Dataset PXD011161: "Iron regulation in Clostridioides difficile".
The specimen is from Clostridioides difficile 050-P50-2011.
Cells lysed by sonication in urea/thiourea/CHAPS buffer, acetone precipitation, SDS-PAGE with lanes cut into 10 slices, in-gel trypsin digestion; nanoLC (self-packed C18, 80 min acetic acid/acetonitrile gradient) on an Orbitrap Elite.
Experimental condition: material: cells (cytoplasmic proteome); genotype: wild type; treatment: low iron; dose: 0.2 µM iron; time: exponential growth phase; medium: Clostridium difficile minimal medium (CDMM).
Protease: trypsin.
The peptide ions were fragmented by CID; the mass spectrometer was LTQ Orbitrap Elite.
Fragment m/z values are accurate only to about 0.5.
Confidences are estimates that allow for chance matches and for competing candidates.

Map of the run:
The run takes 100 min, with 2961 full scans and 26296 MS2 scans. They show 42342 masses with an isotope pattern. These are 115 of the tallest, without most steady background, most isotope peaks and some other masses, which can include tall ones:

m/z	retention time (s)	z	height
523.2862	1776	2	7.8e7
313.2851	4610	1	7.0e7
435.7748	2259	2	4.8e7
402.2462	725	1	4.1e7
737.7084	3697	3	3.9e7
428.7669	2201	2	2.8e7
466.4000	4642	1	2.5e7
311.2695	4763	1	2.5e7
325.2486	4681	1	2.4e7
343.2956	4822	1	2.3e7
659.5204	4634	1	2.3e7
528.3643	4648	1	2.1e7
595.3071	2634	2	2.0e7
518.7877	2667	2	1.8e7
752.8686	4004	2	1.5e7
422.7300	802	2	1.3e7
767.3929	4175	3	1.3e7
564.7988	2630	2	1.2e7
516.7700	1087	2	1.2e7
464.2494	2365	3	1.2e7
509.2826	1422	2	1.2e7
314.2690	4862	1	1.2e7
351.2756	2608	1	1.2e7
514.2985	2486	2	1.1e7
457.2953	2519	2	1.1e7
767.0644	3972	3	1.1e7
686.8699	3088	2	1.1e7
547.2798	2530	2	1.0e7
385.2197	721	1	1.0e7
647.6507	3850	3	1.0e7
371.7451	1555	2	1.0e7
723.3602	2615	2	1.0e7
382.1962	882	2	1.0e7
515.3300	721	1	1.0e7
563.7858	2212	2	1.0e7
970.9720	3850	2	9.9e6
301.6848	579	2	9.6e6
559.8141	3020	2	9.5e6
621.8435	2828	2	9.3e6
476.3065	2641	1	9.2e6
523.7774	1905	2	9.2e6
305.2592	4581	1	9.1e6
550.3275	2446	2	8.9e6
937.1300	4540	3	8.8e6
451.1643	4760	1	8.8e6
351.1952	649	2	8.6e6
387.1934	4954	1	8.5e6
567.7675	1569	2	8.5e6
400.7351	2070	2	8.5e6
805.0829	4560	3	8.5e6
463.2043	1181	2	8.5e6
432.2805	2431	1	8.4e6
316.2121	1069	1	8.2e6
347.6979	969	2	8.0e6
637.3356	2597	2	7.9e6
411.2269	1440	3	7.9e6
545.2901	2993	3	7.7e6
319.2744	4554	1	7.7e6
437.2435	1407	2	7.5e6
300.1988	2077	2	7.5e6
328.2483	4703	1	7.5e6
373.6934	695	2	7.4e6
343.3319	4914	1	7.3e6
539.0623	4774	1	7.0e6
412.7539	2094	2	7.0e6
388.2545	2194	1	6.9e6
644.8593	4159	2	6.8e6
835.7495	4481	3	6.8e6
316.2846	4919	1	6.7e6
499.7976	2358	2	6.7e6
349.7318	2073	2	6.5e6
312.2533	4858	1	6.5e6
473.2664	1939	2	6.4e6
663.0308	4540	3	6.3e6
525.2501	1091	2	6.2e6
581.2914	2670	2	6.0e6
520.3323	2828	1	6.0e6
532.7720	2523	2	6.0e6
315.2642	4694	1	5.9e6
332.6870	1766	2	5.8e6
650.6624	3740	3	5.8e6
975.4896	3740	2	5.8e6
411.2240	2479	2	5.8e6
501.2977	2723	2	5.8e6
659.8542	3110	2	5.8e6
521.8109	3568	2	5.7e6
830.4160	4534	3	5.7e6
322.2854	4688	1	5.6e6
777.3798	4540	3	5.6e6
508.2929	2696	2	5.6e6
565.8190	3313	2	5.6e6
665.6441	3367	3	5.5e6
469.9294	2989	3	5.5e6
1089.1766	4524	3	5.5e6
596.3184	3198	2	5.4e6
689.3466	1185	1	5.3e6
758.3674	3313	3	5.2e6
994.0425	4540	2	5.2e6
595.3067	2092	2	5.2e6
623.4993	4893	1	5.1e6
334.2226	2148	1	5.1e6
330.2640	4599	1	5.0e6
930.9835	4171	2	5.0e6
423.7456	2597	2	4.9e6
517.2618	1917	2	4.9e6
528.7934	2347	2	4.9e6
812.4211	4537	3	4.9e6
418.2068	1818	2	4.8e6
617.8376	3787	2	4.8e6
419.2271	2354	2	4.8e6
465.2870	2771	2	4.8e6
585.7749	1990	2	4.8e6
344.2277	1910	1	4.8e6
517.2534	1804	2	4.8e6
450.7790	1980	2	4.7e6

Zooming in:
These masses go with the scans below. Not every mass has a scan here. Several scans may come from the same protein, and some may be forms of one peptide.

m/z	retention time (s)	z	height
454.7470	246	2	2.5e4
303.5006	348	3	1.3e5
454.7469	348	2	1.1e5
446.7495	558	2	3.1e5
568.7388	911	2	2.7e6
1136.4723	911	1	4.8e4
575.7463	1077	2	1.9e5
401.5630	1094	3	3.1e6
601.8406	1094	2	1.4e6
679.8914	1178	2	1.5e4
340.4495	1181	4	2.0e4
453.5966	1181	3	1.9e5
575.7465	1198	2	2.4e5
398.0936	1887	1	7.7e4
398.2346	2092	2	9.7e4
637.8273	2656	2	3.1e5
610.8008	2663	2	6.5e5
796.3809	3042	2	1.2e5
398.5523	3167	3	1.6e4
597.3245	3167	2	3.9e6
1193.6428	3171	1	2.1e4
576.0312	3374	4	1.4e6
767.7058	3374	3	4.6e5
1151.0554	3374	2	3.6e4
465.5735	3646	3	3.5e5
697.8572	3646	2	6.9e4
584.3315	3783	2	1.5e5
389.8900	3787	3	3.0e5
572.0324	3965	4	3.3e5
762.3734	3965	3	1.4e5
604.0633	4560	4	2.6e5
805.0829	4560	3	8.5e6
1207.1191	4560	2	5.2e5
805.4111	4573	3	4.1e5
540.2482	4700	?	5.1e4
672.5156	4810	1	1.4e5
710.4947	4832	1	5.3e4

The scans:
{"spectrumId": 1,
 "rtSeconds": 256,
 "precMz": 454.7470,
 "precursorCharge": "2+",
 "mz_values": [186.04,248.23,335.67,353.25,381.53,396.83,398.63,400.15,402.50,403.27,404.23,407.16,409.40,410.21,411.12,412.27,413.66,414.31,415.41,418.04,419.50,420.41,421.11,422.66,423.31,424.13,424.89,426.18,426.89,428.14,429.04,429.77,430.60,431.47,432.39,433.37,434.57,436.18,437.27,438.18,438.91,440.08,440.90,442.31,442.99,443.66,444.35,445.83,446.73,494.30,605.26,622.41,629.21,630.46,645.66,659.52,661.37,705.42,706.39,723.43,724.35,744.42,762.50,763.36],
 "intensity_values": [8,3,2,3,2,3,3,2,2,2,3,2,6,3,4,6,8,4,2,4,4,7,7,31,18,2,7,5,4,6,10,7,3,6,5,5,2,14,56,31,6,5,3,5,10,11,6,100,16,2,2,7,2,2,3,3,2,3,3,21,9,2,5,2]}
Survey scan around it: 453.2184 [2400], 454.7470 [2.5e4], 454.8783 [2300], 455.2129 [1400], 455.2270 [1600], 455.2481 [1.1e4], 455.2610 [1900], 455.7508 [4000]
Peak assignments: 186.04 [b2], 248.23 [y2], 445.83 [parent-H2O 2+], 622.41 [y5], 661.37 [b6], 705.42 [y6-H2O], 706.39 [y6-NH3], 723.43 [y6], 724.35 [y6 isotope], 762.50 [b7], 763.36 [b7 isotope]
Proposed sequence: GKTQM(+15.99)VTK
P(correct): 0.99

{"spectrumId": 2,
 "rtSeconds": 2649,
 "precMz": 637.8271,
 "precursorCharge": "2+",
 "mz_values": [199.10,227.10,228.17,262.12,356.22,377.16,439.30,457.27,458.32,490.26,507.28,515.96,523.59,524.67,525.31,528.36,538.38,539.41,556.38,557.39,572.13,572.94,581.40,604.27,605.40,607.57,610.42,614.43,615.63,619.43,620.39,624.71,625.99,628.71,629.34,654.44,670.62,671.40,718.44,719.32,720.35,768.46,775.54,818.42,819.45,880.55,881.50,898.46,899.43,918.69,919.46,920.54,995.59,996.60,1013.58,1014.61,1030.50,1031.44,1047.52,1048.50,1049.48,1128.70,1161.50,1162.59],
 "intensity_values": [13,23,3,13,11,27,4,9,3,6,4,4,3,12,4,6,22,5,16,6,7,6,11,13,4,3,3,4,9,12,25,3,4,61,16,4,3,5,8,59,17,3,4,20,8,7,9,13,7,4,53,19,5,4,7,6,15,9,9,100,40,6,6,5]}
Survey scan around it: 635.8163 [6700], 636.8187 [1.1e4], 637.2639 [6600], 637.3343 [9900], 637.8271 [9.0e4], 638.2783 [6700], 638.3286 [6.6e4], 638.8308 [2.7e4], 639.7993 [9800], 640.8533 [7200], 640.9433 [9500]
Peak assignments: 199.10 [a2], 227.10 [b2], 262.12 [y2], 356.22 [b3], 377.16 [y3], 439.30 [b4-H2O], 457.27 [b4], 458.32 [b4 isotope], 490.26 [y4], 524.67 [y9 2+], 528.36 [a5], 538.38 [b5-H2O], 539.41 [b5-H2O isotope], 556.38 [b5], 557.39 [b5 isotope], 581.40 [y10 2+], 604.27 [y5], 605.40 [y5 isotope], 628.71 [parent-H2O 2+], 671.40 [b6], 719.32 [y6], 720.35 [y6 isotope], 768.46 [b7-NH3], 818.42 [y7], 819.45 [y7 isotope], 880.55 [b8-H2O], 881.50 [b8-NH3], 898.46 [b8], 899.43 [b8 isotope], 919.46 [y8], 920.54 [y8 isotope], 995.59 [b9-H2O], 1013.58 [b9], 1030.50 [y9-H2O], 1048.50 [y9], 1049.48 [y9 isotope], 1161.50 [y10], 1162.59 [y10 isotope]
Proposed sequence: ILETVDNLN(+0.98)DK
P(correct): 0.99

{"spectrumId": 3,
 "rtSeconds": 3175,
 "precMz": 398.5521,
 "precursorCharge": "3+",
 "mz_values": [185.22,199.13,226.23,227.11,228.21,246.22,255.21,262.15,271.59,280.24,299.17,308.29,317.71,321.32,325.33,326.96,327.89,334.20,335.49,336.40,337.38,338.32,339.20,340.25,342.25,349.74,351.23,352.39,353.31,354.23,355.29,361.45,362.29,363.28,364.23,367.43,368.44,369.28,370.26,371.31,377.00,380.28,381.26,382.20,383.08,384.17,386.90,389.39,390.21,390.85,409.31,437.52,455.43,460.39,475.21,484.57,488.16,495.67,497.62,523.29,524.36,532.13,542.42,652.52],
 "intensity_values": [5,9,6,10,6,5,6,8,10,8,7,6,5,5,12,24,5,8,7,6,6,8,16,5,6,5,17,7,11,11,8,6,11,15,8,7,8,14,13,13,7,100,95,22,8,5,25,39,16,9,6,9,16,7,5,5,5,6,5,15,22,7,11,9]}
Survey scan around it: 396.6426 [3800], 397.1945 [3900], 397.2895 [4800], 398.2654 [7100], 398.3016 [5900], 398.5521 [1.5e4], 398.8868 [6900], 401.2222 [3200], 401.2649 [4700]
Peak assignments: 199.13 [a2], 227.11 [b2], 246.22 [y2], 326.96 [y5 2+], 342.25 [b3], 409.31 [y3], 455.43 [b4], 523.29 [y4], 524.36 [b9 2+ or b5-H2O], 542.42 [b5], 652.52 [y5]
Proposed sequence: LIDLSENYVK
P(correct): 0.99

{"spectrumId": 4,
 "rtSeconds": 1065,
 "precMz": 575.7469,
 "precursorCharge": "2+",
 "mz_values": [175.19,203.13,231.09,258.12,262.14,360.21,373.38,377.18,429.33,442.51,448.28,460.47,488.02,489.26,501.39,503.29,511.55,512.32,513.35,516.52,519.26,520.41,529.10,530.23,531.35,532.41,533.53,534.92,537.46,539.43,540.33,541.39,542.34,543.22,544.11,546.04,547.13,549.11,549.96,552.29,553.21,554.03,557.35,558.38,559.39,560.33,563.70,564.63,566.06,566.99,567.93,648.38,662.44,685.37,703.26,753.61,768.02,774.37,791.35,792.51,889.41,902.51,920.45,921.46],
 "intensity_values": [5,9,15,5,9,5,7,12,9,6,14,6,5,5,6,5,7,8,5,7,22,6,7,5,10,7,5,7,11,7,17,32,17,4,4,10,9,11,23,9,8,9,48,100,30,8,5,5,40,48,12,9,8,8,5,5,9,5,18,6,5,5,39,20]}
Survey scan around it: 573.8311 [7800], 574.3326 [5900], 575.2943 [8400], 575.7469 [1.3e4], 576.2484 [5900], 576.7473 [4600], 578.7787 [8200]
Peak assignments: 175.19 [y1], 203.13 [a2], 231.09 [b2], 262.14 [y2], 377.18 [y3], 448.28 [y4], 503.29 [b4], 519.26 [y5], 520.41 [y5 isotope], 566.99 [parent-H2O 2+], 648.38 [y6], 685.37 [b6-H2O], 703.26 [b6], 791.35 [y7], 792.51 [y7 isotope], 889.41 [b8], 920.45 [y8], 921.46 [y8 isotope]
Proposed sequence: TEEE(+14.02)EAADSR
P(correct): 0.50
Other possibilities: TEEEE(+14.02)AADSR 0.40

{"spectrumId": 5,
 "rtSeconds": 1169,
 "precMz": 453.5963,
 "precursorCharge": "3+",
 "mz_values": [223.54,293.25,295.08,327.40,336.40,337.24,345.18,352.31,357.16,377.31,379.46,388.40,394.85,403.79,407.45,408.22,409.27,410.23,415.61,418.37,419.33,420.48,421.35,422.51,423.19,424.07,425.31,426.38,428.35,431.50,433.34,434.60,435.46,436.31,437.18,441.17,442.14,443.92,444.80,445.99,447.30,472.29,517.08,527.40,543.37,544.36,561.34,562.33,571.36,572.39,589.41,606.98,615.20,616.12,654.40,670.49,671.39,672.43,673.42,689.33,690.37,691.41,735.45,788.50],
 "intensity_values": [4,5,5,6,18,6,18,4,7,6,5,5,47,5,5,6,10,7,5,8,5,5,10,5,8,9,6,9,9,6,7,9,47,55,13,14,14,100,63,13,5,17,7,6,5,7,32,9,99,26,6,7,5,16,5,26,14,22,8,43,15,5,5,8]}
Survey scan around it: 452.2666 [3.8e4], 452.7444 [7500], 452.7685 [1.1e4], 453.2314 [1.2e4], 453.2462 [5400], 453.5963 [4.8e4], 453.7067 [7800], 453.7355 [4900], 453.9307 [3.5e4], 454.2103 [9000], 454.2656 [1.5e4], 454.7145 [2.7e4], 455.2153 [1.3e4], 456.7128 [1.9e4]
Peak assignments: 345.18 [y6 2+], 394.85 [y7 2+], 428.35 [y4-H2O], 472.29 [b4], 561.34 [y5], 562.33 [y5 isotope], 571.36 [b5], 572.39 [b5 isotope], 606.98 [b11 2+], 670.49 [b6], 671.39 [b6 isotope], 689.33 [y6], 690.37 [y6 isotope], 788.50 [y7]
Proposed sequence: RLTTVVQDNKGK
P(correct): 0.99

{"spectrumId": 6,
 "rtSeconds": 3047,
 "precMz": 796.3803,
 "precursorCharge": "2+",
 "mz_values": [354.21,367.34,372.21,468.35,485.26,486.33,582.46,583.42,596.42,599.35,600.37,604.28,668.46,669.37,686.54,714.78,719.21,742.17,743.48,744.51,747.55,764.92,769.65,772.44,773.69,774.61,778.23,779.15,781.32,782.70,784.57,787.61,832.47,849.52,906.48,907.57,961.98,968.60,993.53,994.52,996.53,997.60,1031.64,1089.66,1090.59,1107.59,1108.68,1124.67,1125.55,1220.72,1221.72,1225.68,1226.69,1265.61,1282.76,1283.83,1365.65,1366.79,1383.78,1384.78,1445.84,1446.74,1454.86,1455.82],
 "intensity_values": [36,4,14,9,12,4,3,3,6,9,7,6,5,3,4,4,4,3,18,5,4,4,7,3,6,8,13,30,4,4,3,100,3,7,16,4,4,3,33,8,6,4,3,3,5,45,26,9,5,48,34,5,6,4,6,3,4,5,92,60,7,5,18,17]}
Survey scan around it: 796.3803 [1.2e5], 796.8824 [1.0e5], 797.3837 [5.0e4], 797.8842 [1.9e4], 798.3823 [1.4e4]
Peak assignments: 354.21 [b3-H2O], 367.34 [y3], 372.21 [b3], 468.35 [y4], 485.26 [b4], 486.33 [b4 isotope], 582.46 [b5-NH3], 596.42 [y5], 599.35 [b5], 668.46 [b6-H2O], 686.54 [b6], 743.48 [y6], 744.51 [y6 isotope], 787.61 [parent-H2O 2+], 832.47 [b7-NH3], 849.52 [b7], 906.48 [y7], 907.57 [y7 isotope], 968.60 [a8], 993.53 [y8], 994.52 [y8 isotope], 996.53 [b8], 997.60 [b8 isotope], 1089.66 [y9-H2O], 1090.59 [y9-NH3], 1107.59 [y9], 1108.68 [y9 isotope], 1124.67 [b9], 1125.55 [b9 isotope], 1220.72 [y10], 1221.72 [y10 isotope], 1225.68 [b10], 1265.61 [b11-NH3], 1282.76 [b11], 1283.83 [b11 isotope], 1365.65 [y11-H2O], 1366.79 [y11-NH3], 1383.78 [y11], 1384.78 [y11 isotope], 1445.84 [b12], 1446.74 [b12 isotope], 1454.86 [y12], 1455.82 [y12 isotope]
Proposed sequence: HAYLNSYFQTGYK
P(correct): 0.99

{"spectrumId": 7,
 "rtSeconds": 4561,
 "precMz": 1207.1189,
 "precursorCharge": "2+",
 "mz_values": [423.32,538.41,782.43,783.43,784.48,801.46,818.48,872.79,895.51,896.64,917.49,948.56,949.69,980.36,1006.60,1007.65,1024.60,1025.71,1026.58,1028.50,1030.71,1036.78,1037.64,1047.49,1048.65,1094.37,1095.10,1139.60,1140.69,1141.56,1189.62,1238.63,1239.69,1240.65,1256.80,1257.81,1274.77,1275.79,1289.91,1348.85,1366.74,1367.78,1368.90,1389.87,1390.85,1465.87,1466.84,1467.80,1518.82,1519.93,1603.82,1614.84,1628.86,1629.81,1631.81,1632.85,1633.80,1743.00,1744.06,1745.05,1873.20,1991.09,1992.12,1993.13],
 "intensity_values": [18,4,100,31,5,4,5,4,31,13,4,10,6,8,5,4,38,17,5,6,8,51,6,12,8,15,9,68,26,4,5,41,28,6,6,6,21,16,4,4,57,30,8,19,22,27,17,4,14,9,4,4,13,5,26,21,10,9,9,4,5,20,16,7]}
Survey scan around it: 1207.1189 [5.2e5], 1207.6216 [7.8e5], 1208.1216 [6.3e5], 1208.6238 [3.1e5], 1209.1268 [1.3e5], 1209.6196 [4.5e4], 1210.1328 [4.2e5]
Relative to scan 3, this peptide measures about 1219.59 Da heavier. Moved by the same mass: scan 3's y2 to 1465.87 (y12 here), y3 to 1628.86 (y13 here), y4 to 1743.00 (y14 here).
Peak assignments: 423.32 [y3], 538.41 [y4], 782.43 [y6], 783.43 [y6 isotope], 895.51 [y7], 896.64 [y7 isotope], 948.56 [b8], 949.69 [b8 isotope], 1006.60 [y8-H2O], 1024.60 [y8], 1025.71 [y8 isotope], 1030.71 [b9-NH3], 1036.78 [y17 2+], 1047.49 [b9], 1048.65 [b9 isotope], 1094.37 [y18 2+], 1139.60 [y9], 1140.69 [y9 isotope], 1238.63 [y10], 1239.69 [y10 isotope], 1256.80 [b11-H2O], 1257.81 [b11-NH3], 1274.77 [b11], 1275.79 [b11 isotope], 1348.85 [y11-H2O], 1366.74 [y11], 1367.78 [y11 isotope], 1389.87 [b12], 1465.87 [y12], 1466.84 [y12 isotope], 1518.82 [b13], 1519.93 [b13 isotope], 1603.82 [a14], 1614.84 [b14-NH3], 1628.86 [y13], 1629.81 [y13 isotope], 1631.81 [b14], 1632.85 [b14 isotope], 1743.00 [y14], 1744.06 [y14 isotope], 1991.09 [b17], 1992.12 [b17 isotope]
Proposed sequence: LIDLSENYVKVDEIPFDFTR
P(correct): 0.99

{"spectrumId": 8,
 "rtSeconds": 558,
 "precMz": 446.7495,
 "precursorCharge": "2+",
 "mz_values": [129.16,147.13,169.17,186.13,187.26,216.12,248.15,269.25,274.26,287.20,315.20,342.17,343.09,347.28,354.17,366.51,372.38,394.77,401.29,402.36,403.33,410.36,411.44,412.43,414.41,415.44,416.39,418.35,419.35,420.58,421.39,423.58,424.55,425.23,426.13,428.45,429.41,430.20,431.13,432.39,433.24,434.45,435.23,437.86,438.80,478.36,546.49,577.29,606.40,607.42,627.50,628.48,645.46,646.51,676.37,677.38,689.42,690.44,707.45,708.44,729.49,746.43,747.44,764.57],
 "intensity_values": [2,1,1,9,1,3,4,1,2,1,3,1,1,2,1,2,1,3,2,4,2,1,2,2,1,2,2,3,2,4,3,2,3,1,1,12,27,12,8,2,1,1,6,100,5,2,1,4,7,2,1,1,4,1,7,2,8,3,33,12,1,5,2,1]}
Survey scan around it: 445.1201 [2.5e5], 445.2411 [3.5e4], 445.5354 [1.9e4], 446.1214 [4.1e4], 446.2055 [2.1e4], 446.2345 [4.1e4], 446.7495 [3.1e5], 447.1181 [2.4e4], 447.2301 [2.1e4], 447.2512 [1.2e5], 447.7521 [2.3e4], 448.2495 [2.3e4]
Relative to scan 1, the neutral mass is about 16.00 Da lighter. Shared peaks include that scan's b2 and y2. Shifted by that mass: that scan's b6 to 645.46, b7 to 746.43, y5 to 606.40, y6 to 707.45.
Peak assignments: 129.16 [y1-H2O], 186.13 [b2], 248.15 [y2], 418.35 [y7 2+], 437.86 [parent-H2O 2+], 478.36 [y4], 606.40 [y5], 607.42 [y5 isotope], 645.46 [b6], 646.51 [b6 isotope], 689.42 [y6-H2O], 707.45 [y6], 708.44 [y6 isotope], 746.43 [b7], 747.44 [b7 isotope]
Proposed sequence: GKTQMVTK
P(correct): 0.99

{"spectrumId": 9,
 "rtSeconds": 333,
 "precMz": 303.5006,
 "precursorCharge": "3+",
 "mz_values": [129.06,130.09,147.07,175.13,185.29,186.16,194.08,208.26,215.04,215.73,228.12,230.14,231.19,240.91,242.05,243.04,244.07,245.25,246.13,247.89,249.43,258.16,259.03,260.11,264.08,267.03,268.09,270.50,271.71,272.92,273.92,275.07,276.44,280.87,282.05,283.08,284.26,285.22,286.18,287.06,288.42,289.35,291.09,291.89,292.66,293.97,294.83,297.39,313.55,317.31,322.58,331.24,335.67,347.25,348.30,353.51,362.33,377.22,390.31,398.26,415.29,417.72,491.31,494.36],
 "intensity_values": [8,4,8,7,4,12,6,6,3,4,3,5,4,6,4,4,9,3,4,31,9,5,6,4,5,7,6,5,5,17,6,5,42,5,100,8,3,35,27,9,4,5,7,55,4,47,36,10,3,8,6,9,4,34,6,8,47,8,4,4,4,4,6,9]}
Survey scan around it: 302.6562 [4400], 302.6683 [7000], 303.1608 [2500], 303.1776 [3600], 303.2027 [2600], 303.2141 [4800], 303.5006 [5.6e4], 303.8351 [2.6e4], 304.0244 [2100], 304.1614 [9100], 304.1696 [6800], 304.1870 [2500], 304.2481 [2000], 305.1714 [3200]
Peak assignments: 129.06 [y1-H2O], 147.07 [y1], 186.16 [b2], 247.89 [y4 2+], 282.05 [b5 2+], 331.24 [b6 2+], 347.25 [y3], 362.33 [y6 2+], 415.29 [b4], 494.36 [y4]
Proposed sequence: GKTQM(+15.99)VTK
P(correct): 0.99

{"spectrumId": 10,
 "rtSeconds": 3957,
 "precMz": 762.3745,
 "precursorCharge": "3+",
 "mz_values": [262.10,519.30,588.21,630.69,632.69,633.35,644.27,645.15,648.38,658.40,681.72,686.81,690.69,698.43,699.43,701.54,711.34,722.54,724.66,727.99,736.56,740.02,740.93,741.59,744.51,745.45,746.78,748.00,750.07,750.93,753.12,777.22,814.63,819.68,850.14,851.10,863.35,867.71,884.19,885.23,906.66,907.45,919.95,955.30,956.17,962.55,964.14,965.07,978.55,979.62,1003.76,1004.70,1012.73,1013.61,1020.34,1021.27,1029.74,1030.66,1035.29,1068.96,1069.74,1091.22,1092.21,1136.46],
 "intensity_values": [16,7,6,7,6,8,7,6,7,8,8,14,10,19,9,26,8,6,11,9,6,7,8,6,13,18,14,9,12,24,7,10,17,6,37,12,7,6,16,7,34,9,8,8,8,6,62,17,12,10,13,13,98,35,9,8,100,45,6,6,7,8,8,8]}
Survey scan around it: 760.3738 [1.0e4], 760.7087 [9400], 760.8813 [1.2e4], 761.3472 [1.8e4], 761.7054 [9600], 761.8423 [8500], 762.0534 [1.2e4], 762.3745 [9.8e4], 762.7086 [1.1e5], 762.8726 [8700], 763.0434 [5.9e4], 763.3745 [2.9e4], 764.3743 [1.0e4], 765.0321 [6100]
Peak assignments: 262.10 [y2], 519.30 [y5], 632.69 [y11 2+], 648.38 [y6], 658.40 [b6], 686.81 [y18 3+], 690.69 [b12 2+], 701.54 [y12 2+], 724.66 [y19 3+], 777.22 [y7], 814.63 [y14 2+], 819.68 [b14 2+], 850.14 [y15 2+], 884.19 [b15 2+ or b8], 906.66 [y16 2+], 964.14 [y17 2+], 1012.73 [b18 2+], 1029.74 [y18 2+], 1035.29 [y9], 1136.46 [y10]
Proposed sequence: NLMDLAIIHKTEEEEAADSR
P(correct): 0.99

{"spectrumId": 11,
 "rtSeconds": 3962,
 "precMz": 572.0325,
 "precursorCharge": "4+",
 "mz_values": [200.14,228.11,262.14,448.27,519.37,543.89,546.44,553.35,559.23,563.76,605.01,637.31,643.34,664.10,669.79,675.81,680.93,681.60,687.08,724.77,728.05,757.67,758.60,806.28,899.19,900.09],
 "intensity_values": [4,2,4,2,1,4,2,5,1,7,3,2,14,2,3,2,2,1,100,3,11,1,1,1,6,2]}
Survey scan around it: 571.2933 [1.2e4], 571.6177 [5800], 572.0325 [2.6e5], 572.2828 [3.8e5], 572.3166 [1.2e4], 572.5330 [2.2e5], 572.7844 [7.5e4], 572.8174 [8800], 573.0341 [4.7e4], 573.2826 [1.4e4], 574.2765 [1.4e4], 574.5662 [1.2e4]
Peak assignments: 200.14 [a2], 228.11 [b2], 262.14 [y2], 605.01 [y16 3+], 643.34 [y17 3+], 687.08 [y18 3+]
Proposed sequence: NLMDLAIIHKTEEEEAADSR
P(correct): 0.99

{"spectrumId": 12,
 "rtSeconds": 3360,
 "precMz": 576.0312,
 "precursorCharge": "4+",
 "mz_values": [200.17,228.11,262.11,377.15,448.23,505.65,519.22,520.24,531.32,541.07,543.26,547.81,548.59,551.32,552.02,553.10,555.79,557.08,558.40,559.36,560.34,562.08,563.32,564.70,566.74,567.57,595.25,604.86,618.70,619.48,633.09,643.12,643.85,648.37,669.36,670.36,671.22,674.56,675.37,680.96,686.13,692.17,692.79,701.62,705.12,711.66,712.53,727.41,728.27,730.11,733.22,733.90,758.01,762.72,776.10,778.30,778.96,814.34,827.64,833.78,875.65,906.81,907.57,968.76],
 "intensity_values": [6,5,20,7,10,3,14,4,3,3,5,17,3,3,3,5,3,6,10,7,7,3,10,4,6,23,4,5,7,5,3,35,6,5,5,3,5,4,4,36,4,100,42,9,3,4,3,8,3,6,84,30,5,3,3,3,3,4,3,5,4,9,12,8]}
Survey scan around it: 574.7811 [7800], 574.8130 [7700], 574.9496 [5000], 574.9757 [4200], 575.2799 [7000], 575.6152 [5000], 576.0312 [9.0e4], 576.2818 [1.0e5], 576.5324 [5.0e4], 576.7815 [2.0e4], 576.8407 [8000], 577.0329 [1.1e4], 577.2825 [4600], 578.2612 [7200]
Relative to scan 10, the neutral mass is about 15.99 Da heavier. Shared peaks include scan 10's y2, y5, y6, y12 2+, y14 2+ and y16 2+. Moved by the same mass, divided by the ion's charge: that scan's y18 3+ to 692.17.
Peak assignments: 200.17 [a2], 228.11 [b2], 262.11 [y2], 377.15 [y3], 448.23 [y4], 519.22 [y5], 520.24 [y5 isotope], 643.12 [y17 3+], 648.37 [y6], 680.96 [b18 3+], 692.17 [y18 3+], 692.79 [y12-H2O 2+ or y12-NH3 2+], 701.62 [y12 2+], 758.01 [y13 2+], 814.34 [y14 2+], 906.81 [y16 2+]
Proposed sequence: NLM(+15.99)DLAIIHKTEEEEAADSR
P(correct): 0.99

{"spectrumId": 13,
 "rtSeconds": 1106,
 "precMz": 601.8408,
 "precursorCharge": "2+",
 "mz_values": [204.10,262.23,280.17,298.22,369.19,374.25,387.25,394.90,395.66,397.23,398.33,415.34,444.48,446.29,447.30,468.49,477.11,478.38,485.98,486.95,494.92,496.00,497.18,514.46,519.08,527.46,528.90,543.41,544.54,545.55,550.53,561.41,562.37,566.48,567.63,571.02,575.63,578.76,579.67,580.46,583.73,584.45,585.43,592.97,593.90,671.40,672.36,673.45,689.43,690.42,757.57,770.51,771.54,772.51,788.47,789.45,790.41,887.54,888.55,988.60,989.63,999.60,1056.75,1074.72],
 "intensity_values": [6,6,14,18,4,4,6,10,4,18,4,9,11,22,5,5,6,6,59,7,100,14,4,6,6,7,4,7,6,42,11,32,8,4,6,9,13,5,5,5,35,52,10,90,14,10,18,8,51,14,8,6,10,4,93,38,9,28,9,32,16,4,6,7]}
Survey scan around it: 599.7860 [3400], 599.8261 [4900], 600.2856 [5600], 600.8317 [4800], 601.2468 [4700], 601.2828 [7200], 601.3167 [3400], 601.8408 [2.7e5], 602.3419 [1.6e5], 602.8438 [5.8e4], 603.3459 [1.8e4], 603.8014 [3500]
Against scan 5, this peptide measures about 156.10 Da lighter. Recurring here: scan 5's y5, y6, y7 and y7 2+. Shifted by that mass: scan 5's b5 to 415.34 (b4 here), b6 to 514.46 (b5 here).
Peak assignments: 204.10 [y2], 298.22 [b3-H2O], 387.25 [a4], 394.90 [y7 2+], 397.23 [b4-H2O], 398.33 [b4-H2O isotope], 415.34 [b4], 444.48 [y8 2+], 446.29 [y4], 447.30 [y4 isotope], 485.98 [y9-H2O 2+], 494.92 [y9 2+], 514.46 [b5], 543.41 [y5-H2O], 545.55 [y10 2+], 561.41 [y5], 562.37 [y5 isotope], 592.97 [parent-H2O 2+], 671.40 [y6-H2O], 672.36 [y6-NH3], 673.45 [y6-NH3 isotope], 689.43 [y6], 690.42 [y6 isotope], 757.57 [b7], 770.51 [y7-H2O], 771.54 [y7-NH3], 772.51 [y7-NH3 isotope], 788.47 [y7], 789.45 [y7 isotope], 887.54 [y8], 888.55 [y8 isotope], 988.60 [y9], 989.63 [y9 isotope], 999.60 [b9], 1056.75 [b10]
Proposed sequence: LTTVVQDNKGK
P(correct): 0.99

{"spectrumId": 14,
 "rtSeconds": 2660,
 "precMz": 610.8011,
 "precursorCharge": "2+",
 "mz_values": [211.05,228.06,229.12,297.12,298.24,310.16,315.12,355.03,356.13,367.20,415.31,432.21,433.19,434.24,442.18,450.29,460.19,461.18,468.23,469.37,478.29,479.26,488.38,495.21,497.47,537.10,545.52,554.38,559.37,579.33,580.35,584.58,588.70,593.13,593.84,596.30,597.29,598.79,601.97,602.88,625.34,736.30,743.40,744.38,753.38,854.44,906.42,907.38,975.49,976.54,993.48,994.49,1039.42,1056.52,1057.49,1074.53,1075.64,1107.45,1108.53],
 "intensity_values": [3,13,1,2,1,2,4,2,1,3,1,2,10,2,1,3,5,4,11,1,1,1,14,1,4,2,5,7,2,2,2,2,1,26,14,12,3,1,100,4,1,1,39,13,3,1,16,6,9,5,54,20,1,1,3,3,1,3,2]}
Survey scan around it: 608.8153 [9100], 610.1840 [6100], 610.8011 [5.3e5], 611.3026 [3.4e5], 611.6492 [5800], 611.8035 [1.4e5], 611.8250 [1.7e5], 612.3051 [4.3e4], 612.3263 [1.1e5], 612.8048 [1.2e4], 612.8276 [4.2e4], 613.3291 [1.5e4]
Relative to scan 6, this peptide measures about 371.16 Da lighter. The peaks in common include that scan's y3, y4, y5, y6, y7, y8 and y9. Shifted by that mass: that scan's b5 to 228.06 (b2 here), b6 to 315.12 (b3 here), b8 to 625.34 (b5 here), b9 to 753.38 (b6 here), b10 to 854.44 (b7 here).
Peak assignments: 211.05 [b2-NH3], 228.06 [b2], 315.12 [b3], 367.20 [y3], 460.19 [b4-H2O], 468.23 [y4], 469.37 [y4 isotope], 488.38 [y8-H2O 2+], 497.47 [y8 2+], 554.38 [y9 2+], 596.30 [y5], 601.97 [parent-H2O 2+], 625.34 [b5], 743.40 [y6], 744.38 [y6 isotope], 753.38 [b6], 854.44 [b7], 906.42 [y7], 907.38 [y7 isotope], 975.49 [y8-H2O], 976.54 [y8-H2O isotope], 993.48 [y8], 994.49 [y8 isotope], 1057.49 [b9-NH3], 1074.53 [b9], 1075.64 [b9 isotope], 1107.45 [y9], 1108.53 [y9 isotope]
Proposed sequence: LNSYFQTGYK
P(correct): 0.99

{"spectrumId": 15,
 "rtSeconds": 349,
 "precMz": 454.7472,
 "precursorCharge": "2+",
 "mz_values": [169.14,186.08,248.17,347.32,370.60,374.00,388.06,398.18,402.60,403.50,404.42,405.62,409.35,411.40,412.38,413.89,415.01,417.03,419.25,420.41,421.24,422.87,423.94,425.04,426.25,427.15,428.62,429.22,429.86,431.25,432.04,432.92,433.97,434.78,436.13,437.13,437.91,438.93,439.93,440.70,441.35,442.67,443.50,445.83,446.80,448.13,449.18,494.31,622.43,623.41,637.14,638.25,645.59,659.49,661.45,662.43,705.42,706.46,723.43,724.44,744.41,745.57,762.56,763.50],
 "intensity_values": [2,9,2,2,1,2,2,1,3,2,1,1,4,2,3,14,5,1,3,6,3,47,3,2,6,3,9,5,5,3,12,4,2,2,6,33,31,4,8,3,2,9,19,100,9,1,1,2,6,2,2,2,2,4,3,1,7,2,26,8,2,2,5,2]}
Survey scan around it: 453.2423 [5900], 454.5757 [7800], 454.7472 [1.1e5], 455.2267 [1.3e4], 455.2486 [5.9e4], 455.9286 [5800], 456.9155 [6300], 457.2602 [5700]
The same precursor as scan 1, but 2 min later. Recurring here: scan 1's b2, b6, b7, y2, y5 and y6.
Peak assignments: 186.08 [b2], 248.17 [y2], 445.83 [parent-H2O 2+], 494.31 [y4], 622.43 [y5], 623.41 [y5 isotope], 661.45 [b6], 662.43 [b6 isotope], 705.42 [y6-H2O], 723.43 [y6], 724.44 [y6 isotope], 744.41 [b7-H2O], 762.56 [b7], 763.50 [b7 isotope]
Proposed sequence: GKTQM(+15.99)VTK
P(correct): 0.99

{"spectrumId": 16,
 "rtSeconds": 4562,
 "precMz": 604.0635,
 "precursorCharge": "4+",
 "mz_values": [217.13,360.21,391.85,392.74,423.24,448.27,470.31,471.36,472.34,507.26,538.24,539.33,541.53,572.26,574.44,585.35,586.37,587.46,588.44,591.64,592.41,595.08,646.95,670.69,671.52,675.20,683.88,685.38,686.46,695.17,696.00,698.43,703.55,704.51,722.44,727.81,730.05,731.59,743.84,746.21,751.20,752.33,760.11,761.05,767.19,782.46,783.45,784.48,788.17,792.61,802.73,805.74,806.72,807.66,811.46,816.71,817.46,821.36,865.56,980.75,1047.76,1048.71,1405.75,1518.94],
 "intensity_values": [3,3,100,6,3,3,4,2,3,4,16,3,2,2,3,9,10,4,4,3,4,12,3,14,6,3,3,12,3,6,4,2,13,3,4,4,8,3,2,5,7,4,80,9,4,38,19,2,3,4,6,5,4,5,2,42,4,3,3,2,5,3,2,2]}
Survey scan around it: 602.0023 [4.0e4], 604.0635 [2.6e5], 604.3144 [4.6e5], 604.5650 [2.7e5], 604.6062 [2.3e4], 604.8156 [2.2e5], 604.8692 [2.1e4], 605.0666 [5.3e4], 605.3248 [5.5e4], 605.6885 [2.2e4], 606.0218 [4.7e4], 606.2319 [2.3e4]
The same neutral mass as scan 7, at another charge and at about the same time. The peaks in common include that scan's b9, b13, y3, y4 and y6.
Peak assignments: 391.85 [y6 2+], 423.24 [y3], 448.27 [y7 2+], 538.24 [y4], 539.33 [y4 isotope], 683.88 [y11 2+], 685.38 [y5], 686.46 [y5 isotope], 760.11 [b13 2+], 782.46 [y6], 783.45 [y6 isotope], 816.71 [b14 2+], 1047.76 [b9], 1048.71 [b9 isotope], 1518.94 [b13]
Proposed sequence: LIDLSENYVKVDEIPFDFTR
P(correct): 0.99

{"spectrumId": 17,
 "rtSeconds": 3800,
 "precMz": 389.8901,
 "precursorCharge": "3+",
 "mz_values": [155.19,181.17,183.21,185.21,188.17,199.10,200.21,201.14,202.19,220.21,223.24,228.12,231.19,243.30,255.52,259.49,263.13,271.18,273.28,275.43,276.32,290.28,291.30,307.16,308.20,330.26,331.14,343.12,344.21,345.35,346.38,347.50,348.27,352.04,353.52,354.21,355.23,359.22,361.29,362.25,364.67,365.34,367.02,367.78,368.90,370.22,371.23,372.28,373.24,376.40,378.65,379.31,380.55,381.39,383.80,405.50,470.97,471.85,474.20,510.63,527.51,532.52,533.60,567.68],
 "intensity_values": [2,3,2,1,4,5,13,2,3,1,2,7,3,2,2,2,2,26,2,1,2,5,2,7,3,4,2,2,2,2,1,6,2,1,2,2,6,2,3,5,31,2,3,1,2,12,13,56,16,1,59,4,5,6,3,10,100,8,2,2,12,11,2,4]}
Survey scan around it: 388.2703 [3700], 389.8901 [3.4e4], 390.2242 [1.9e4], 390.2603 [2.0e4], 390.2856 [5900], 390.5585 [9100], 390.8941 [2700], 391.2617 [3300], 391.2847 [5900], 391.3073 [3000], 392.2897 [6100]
Peak assignments: 200.21 [a2], 228.12 [b2], 359.22 [b3], 405.50 [y7 2+], 470.97 [y8 2+], 527.51 [y9 2+]
Proposed sequence: NLMDLAIIHK
P(correct): 0.99

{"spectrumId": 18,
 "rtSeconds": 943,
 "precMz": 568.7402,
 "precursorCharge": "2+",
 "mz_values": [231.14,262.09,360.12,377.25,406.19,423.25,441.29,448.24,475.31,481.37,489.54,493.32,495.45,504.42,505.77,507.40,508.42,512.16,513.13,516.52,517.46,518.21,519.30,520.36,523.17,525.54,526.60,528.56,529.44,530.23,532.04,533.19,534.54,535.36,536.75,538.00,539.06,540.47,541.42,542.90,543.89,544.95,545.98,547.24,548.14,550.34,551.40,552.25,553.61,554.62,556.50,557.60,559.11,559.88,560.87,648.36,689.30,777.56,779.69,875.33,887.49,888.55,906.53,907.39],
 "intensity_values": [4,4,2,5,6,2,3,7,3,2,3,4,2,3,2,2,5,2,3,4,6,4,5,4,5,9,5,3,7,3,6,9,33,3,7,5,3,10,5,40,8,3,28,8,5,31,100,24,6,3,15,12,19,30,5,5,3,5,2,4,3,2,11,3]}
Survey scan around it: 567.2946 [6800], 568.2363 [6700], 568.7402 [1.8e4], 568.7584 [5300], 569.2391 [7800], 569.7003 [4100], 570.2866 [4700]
Compared with scan 10, the neutral mass is about 1148.64 Da lighter. Recurring here: scan 10's y2, y5 and y6.
Peak assignments: 231.14 [b2], 262.09 [y2], 377.25 [y3], 448.24 [y4], 519.30 [y5], 559.88 [parent-H2O 2+], 648.36 [y6], 689.30 [b6], 875.33 [b8], 906.53 [y8], 907.39 [y8 isotope]
Proposed sequence: TEEEEAADSR
P(correct): 0.90

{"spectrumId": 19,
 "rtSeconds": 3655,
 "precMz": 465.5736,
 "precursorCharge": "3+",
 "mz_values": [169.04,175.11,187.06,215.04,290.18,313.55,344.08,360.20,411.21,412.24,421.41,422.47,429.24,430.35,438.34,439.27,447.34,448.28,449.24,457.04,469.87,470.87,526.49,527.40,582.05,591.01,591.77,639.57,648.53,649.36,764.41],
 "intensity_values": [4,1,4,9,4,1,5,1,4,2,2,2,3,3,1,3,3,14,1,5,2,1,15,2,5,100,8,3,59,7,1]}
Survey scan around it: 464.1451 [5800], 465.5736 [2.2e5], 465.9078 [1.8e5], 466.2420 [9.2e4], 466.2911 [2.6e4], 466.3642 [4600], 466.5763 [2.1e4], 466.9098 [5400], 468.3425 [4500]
Peak assignments: 187.06 [a2], 215.04 [b2], 290.18 [y4 2+], 344.08 [b3], 429.24 [a4], 439.27 [b4-H2O], 457.04 [b4], 526.49 [y8 2+], 591.01 [y9 2+], 648.53 [y10 2+]
Proposed sequence: VDEIPFDFTRR
P(correct): 0.99

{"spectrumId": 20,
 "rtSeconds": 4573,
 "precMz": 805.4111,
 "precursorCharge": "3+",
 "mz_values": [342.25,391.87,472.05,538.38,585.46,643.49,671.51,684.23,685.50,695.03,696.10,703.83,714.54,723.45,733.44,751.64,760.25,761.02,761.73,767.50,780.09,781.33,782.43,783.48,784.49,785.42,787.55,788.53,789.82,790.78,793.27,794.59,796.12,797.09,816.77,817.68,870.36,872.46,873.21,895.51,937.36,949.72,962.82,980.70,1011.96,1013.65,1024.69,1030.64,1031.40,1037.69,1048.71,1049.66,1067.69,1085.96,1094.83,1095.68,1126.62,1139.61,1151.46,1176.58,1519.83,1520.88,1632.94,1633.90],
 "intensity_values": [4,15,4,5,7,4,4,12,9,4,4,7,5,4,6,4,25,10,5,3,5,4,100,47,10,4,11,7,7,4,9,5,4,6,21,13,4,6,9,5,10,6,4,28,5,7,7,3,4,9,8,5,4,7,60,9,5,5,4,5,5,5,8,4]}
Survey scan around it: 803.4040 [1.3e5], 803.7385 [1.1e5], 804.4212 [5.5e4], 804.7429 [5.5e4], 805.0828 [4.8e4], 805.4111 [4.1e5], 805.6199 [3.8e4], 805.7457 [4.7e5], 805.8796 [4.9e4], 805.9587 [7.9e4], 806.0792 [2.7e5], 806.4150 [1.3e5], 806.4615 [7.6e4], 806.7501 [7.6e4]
Compared with scan 16, this peptide measures about 0.99 Da heavier. Shared peaks include scan 16's b13 2+, b14 2+, y4, y5, y6, y6 2+ and y11 2+.
Peak assignments: 342.25 [b3], 391.87 [y6 2+], 538.38 [y4], 643.49 [a6], 671.51 [b6], 684.23 [y11 2+], 685.50 [y5], 733.44 [y12 2+], 751.64 [b13-H2O 2+], 760.25 [b13 2+], 782.43 [y6], 783.48 [y6 isotope], 816.77 [b14 2+], 895.51 [y7], 937.36 [y15 2+], 949.72 [b8], 980.70 [y16 2+], 1024.69 [y8], 1030.64 [b9-H2O], 1048.71 [b9], 1049.66 [b9 isotope], 1094.83 [y18 2+], 1139.61 [y9], 1151.46 [y19 2+], 1519.83 [b13], 1520.88 [b13 isotope], 1632.94 [b14], 1633.90 [b14 isotope]
Proposed sequence: LIDLSEN(+0.98)YVKVDEIPFDFTR
P(correct): 0.75

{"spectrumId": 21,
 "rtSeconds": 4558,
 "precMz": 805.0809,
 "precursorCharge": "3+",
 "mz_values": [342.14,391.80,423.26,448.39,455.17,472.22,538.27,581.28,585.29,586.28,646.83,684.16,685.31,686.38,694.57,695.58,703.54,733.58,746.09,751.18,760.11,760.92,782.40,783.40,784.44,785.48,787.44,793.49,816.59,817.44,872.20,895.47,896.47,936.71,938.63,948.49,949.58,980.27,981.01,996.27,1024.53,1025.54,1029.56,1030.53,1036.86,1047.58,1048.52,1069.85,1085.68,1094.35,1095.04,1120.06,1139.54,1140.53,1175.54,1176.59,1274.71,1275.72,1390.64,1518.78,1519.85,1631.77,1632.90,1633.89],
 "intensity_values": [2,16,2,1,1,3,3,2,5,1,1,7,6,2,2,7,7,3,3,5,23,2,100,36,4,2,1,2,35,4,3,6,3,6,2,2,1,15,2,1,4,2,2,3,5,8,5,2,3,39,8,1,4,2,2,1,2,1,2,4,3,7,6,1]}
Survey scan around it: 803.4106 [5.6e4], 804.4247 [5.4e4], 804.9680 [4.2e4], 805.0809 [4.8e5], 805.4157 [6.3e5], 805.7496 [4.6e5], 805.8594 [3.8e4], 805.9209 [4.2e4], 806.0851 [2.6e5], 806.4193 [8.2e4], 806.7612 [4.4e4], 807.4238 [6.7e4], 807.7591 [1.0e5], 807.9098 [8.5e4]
Same neutral mass as scan 7, in a different charge state and at about the same time. The peaks in common include that scan's b14, y3, y4, y6, y7, y8, y9 and y18 2+.
Peak assignments: 342.14 [b3], 391.80 [y6 2+], 423.26 [y3], 538.27 [y4], 695.58 [b12 2+], 733.58 [y12 2+], 760.11 [b13 2+], 782.40 [y6], 783.40 [y6 isotope], 816.59 [b14 2+], 872.20 [y14 2+], 895.47 [y7], 896.47 [y7 isotope], 936.71 [y15 2+], 948.49 [b8], 980.27 [y16 2+], 1024.53 [y8], 1025.54 [y8 isotope], 1029.56 [b9-H2O], 1030.53 [b9-NH3], 1047.58 [b9], 1048.52 [b9 isotope], 1094.35 [y18 2+], 1139.54 [y9], 1140.53 [y9 isotope], 1274.71 [b11], 1275.72 [b11 isotope], 1518.78 [b13], 1519.85 [b13 isotope], 1631.77 [b14], 1632.90 [b14 isotope]
Proposed sequence: LIDLSENYVKVDEIPFDFTR
P(correct): 0.99

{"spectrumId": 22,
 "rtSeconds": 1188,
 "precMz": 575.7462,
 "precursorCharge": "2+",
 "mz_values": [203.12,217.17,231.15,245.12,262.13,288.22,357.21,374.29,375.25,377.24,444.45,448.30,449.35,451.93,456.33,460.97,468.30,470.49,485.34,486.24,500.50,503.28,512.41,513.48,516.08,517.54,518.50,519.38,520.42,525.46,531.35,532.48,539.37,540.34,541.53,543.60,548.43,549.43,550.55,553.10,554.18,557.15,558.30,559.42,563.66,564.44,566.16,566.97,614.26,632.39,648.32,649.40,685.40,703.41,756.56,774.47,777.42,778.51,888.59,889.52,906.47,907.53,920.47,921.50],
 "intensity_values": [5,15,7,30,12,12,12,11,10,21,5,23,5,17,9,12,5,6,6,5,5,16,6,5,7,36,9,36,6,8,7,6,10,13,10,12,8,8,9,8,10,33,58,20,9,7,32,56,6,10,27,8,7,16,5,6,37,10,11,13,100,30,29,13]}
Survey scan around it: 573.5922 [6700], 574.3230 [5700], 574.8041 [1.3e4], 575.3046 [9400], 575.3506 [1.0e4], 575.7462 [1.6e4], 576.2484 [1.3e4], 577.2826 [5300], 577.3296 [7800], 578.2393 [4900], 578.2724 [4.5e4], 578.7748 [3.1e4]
Peak assignments: none
Proposed sequence: no confident match

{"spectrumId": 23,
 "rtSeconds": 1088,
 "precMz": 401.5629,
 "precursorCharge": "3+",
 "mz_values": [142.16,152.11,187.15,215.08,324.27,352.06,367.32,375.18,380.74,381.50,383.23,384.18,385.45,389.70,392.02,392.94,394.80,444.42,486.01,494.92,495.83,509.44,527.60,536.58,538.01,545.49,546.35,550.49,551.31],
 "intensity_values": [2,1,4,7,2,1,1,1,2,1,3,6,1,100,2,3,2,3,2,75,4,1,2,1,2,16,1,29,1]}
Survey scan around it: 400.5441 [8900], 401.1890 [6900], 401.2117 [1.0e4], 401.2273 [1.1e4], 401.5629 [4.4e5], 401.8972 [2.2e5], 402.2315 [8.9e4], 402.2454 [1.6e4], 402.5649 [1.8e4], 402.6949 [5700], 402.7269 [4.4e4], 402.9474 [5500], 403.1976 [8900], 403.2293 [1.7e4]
Same neutral mass as scan 13, in a different charge state and at about the same time. Shared peaks include that scan's y7 2+, y8 2+, y9 2+ and y10 2+.
Peak assignments: 215.08 [b2], 394.80 [y7 2+], 444.42 [y8 2+], 494.92 [y9 2+], 545.49 [y10 2+]
Proposed sequence: LTTVVQDNKGK
P(correct): 0.90

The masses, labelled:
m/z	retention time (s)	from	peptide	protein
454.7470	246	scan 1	GKTQM(+15.99)VTK	mgtA
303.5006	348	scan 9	GKTQM(+15.99)VTK	mgtA
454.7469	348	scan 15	GKTQM(+15.99)VTK	mgtA
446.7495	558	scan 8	GKTQMVTK	mgtA
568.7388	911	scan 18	TEEEEAADSR	mgtA
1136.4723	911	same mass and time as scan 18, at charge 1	TEEEEAADSR	mgtA
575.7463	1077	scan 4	TEEE(+14.02)EAADSR (site uncertain)	mgtA
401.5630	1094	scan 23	LTTVVQDNKGK	mgtA
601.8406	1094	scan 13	LTTVVQDNKGK	mgtA
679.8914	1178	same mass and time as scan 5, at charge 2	RLTTVVQDNKGK	mgtA
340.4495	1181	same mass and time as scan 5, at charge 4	RLTTVVQDNKGK	mgtA
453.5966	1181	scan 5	RLTTVVQDNKGK	mgtA
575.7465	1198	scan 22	not assigned	-
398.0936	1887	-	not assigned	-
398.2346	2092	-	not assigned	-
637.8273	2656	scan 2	ILETVDNLN(+0.98)DK	mgtA
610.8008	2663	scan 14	LNSYFQTGYK	mgtA
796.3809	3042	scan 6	HAYLNSYFQTGYK	mgtA
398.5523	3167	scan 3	LIDLSENYVK	mgtA
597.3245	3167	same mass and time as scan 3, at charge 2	LIDLSENYVK	mgtA
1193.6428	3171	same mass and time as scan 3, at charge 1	LIDLSENYVK	mgtA
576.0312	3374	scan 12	NLM(+15.99)DLAIIHKTEEEEAADSR	mgtA
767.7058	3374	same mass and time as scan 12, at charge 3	NLM(+15.99)DLAIIHKTEEEEAADSR	mgtA
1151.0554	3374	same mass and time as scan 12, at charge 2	NLM(+15.99)DLAIIHKTEEEEAADSR	mgtA
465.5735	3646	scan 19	VDEIPFDFTRR	mgtA
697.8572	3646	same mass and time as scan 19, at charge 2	VDEIPFDFTRR	mgtA
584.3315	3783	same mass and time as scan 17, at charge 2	NLMDLAIIHK	mgtA
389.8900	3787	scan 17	NLMDLAIIHK	mgtA
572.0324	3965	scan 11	NLMDLAIIHKTEEEEAADSR	mgtA
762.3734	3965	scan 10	NLMDLAIIHKTEEEEAADSR	mgtA
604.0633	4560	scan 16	LIDLSENYVKVDEIPFDFTR	mgtA
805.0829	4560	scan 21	LIDLSENYVKVDEIPFDFTR	mgtA
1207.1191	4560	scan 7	LIDLSENYVKVDEIPFDFTR	mgtA
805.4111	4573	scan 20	LIDLSEN(+0.98)YVKVDEIPFDFTR (uncertain)	mgtA, if the peptide is right
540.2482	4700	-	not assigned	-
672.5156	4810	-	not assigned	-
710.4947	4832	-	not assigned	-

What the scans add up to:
- Scans 1, 2, 3, 4, 5, 6, 7, 8, 9, 10, 11, 12, 13, 14, 15, 16, 17, 18, 19, 21 and 23: 12 peptides of Magnesium-transporting ATPase, P-type 1 (mgtA, Q180M0). These scans cover residues 396-467 and 497-507 of its 921 residues. Scan 20 may belong here too.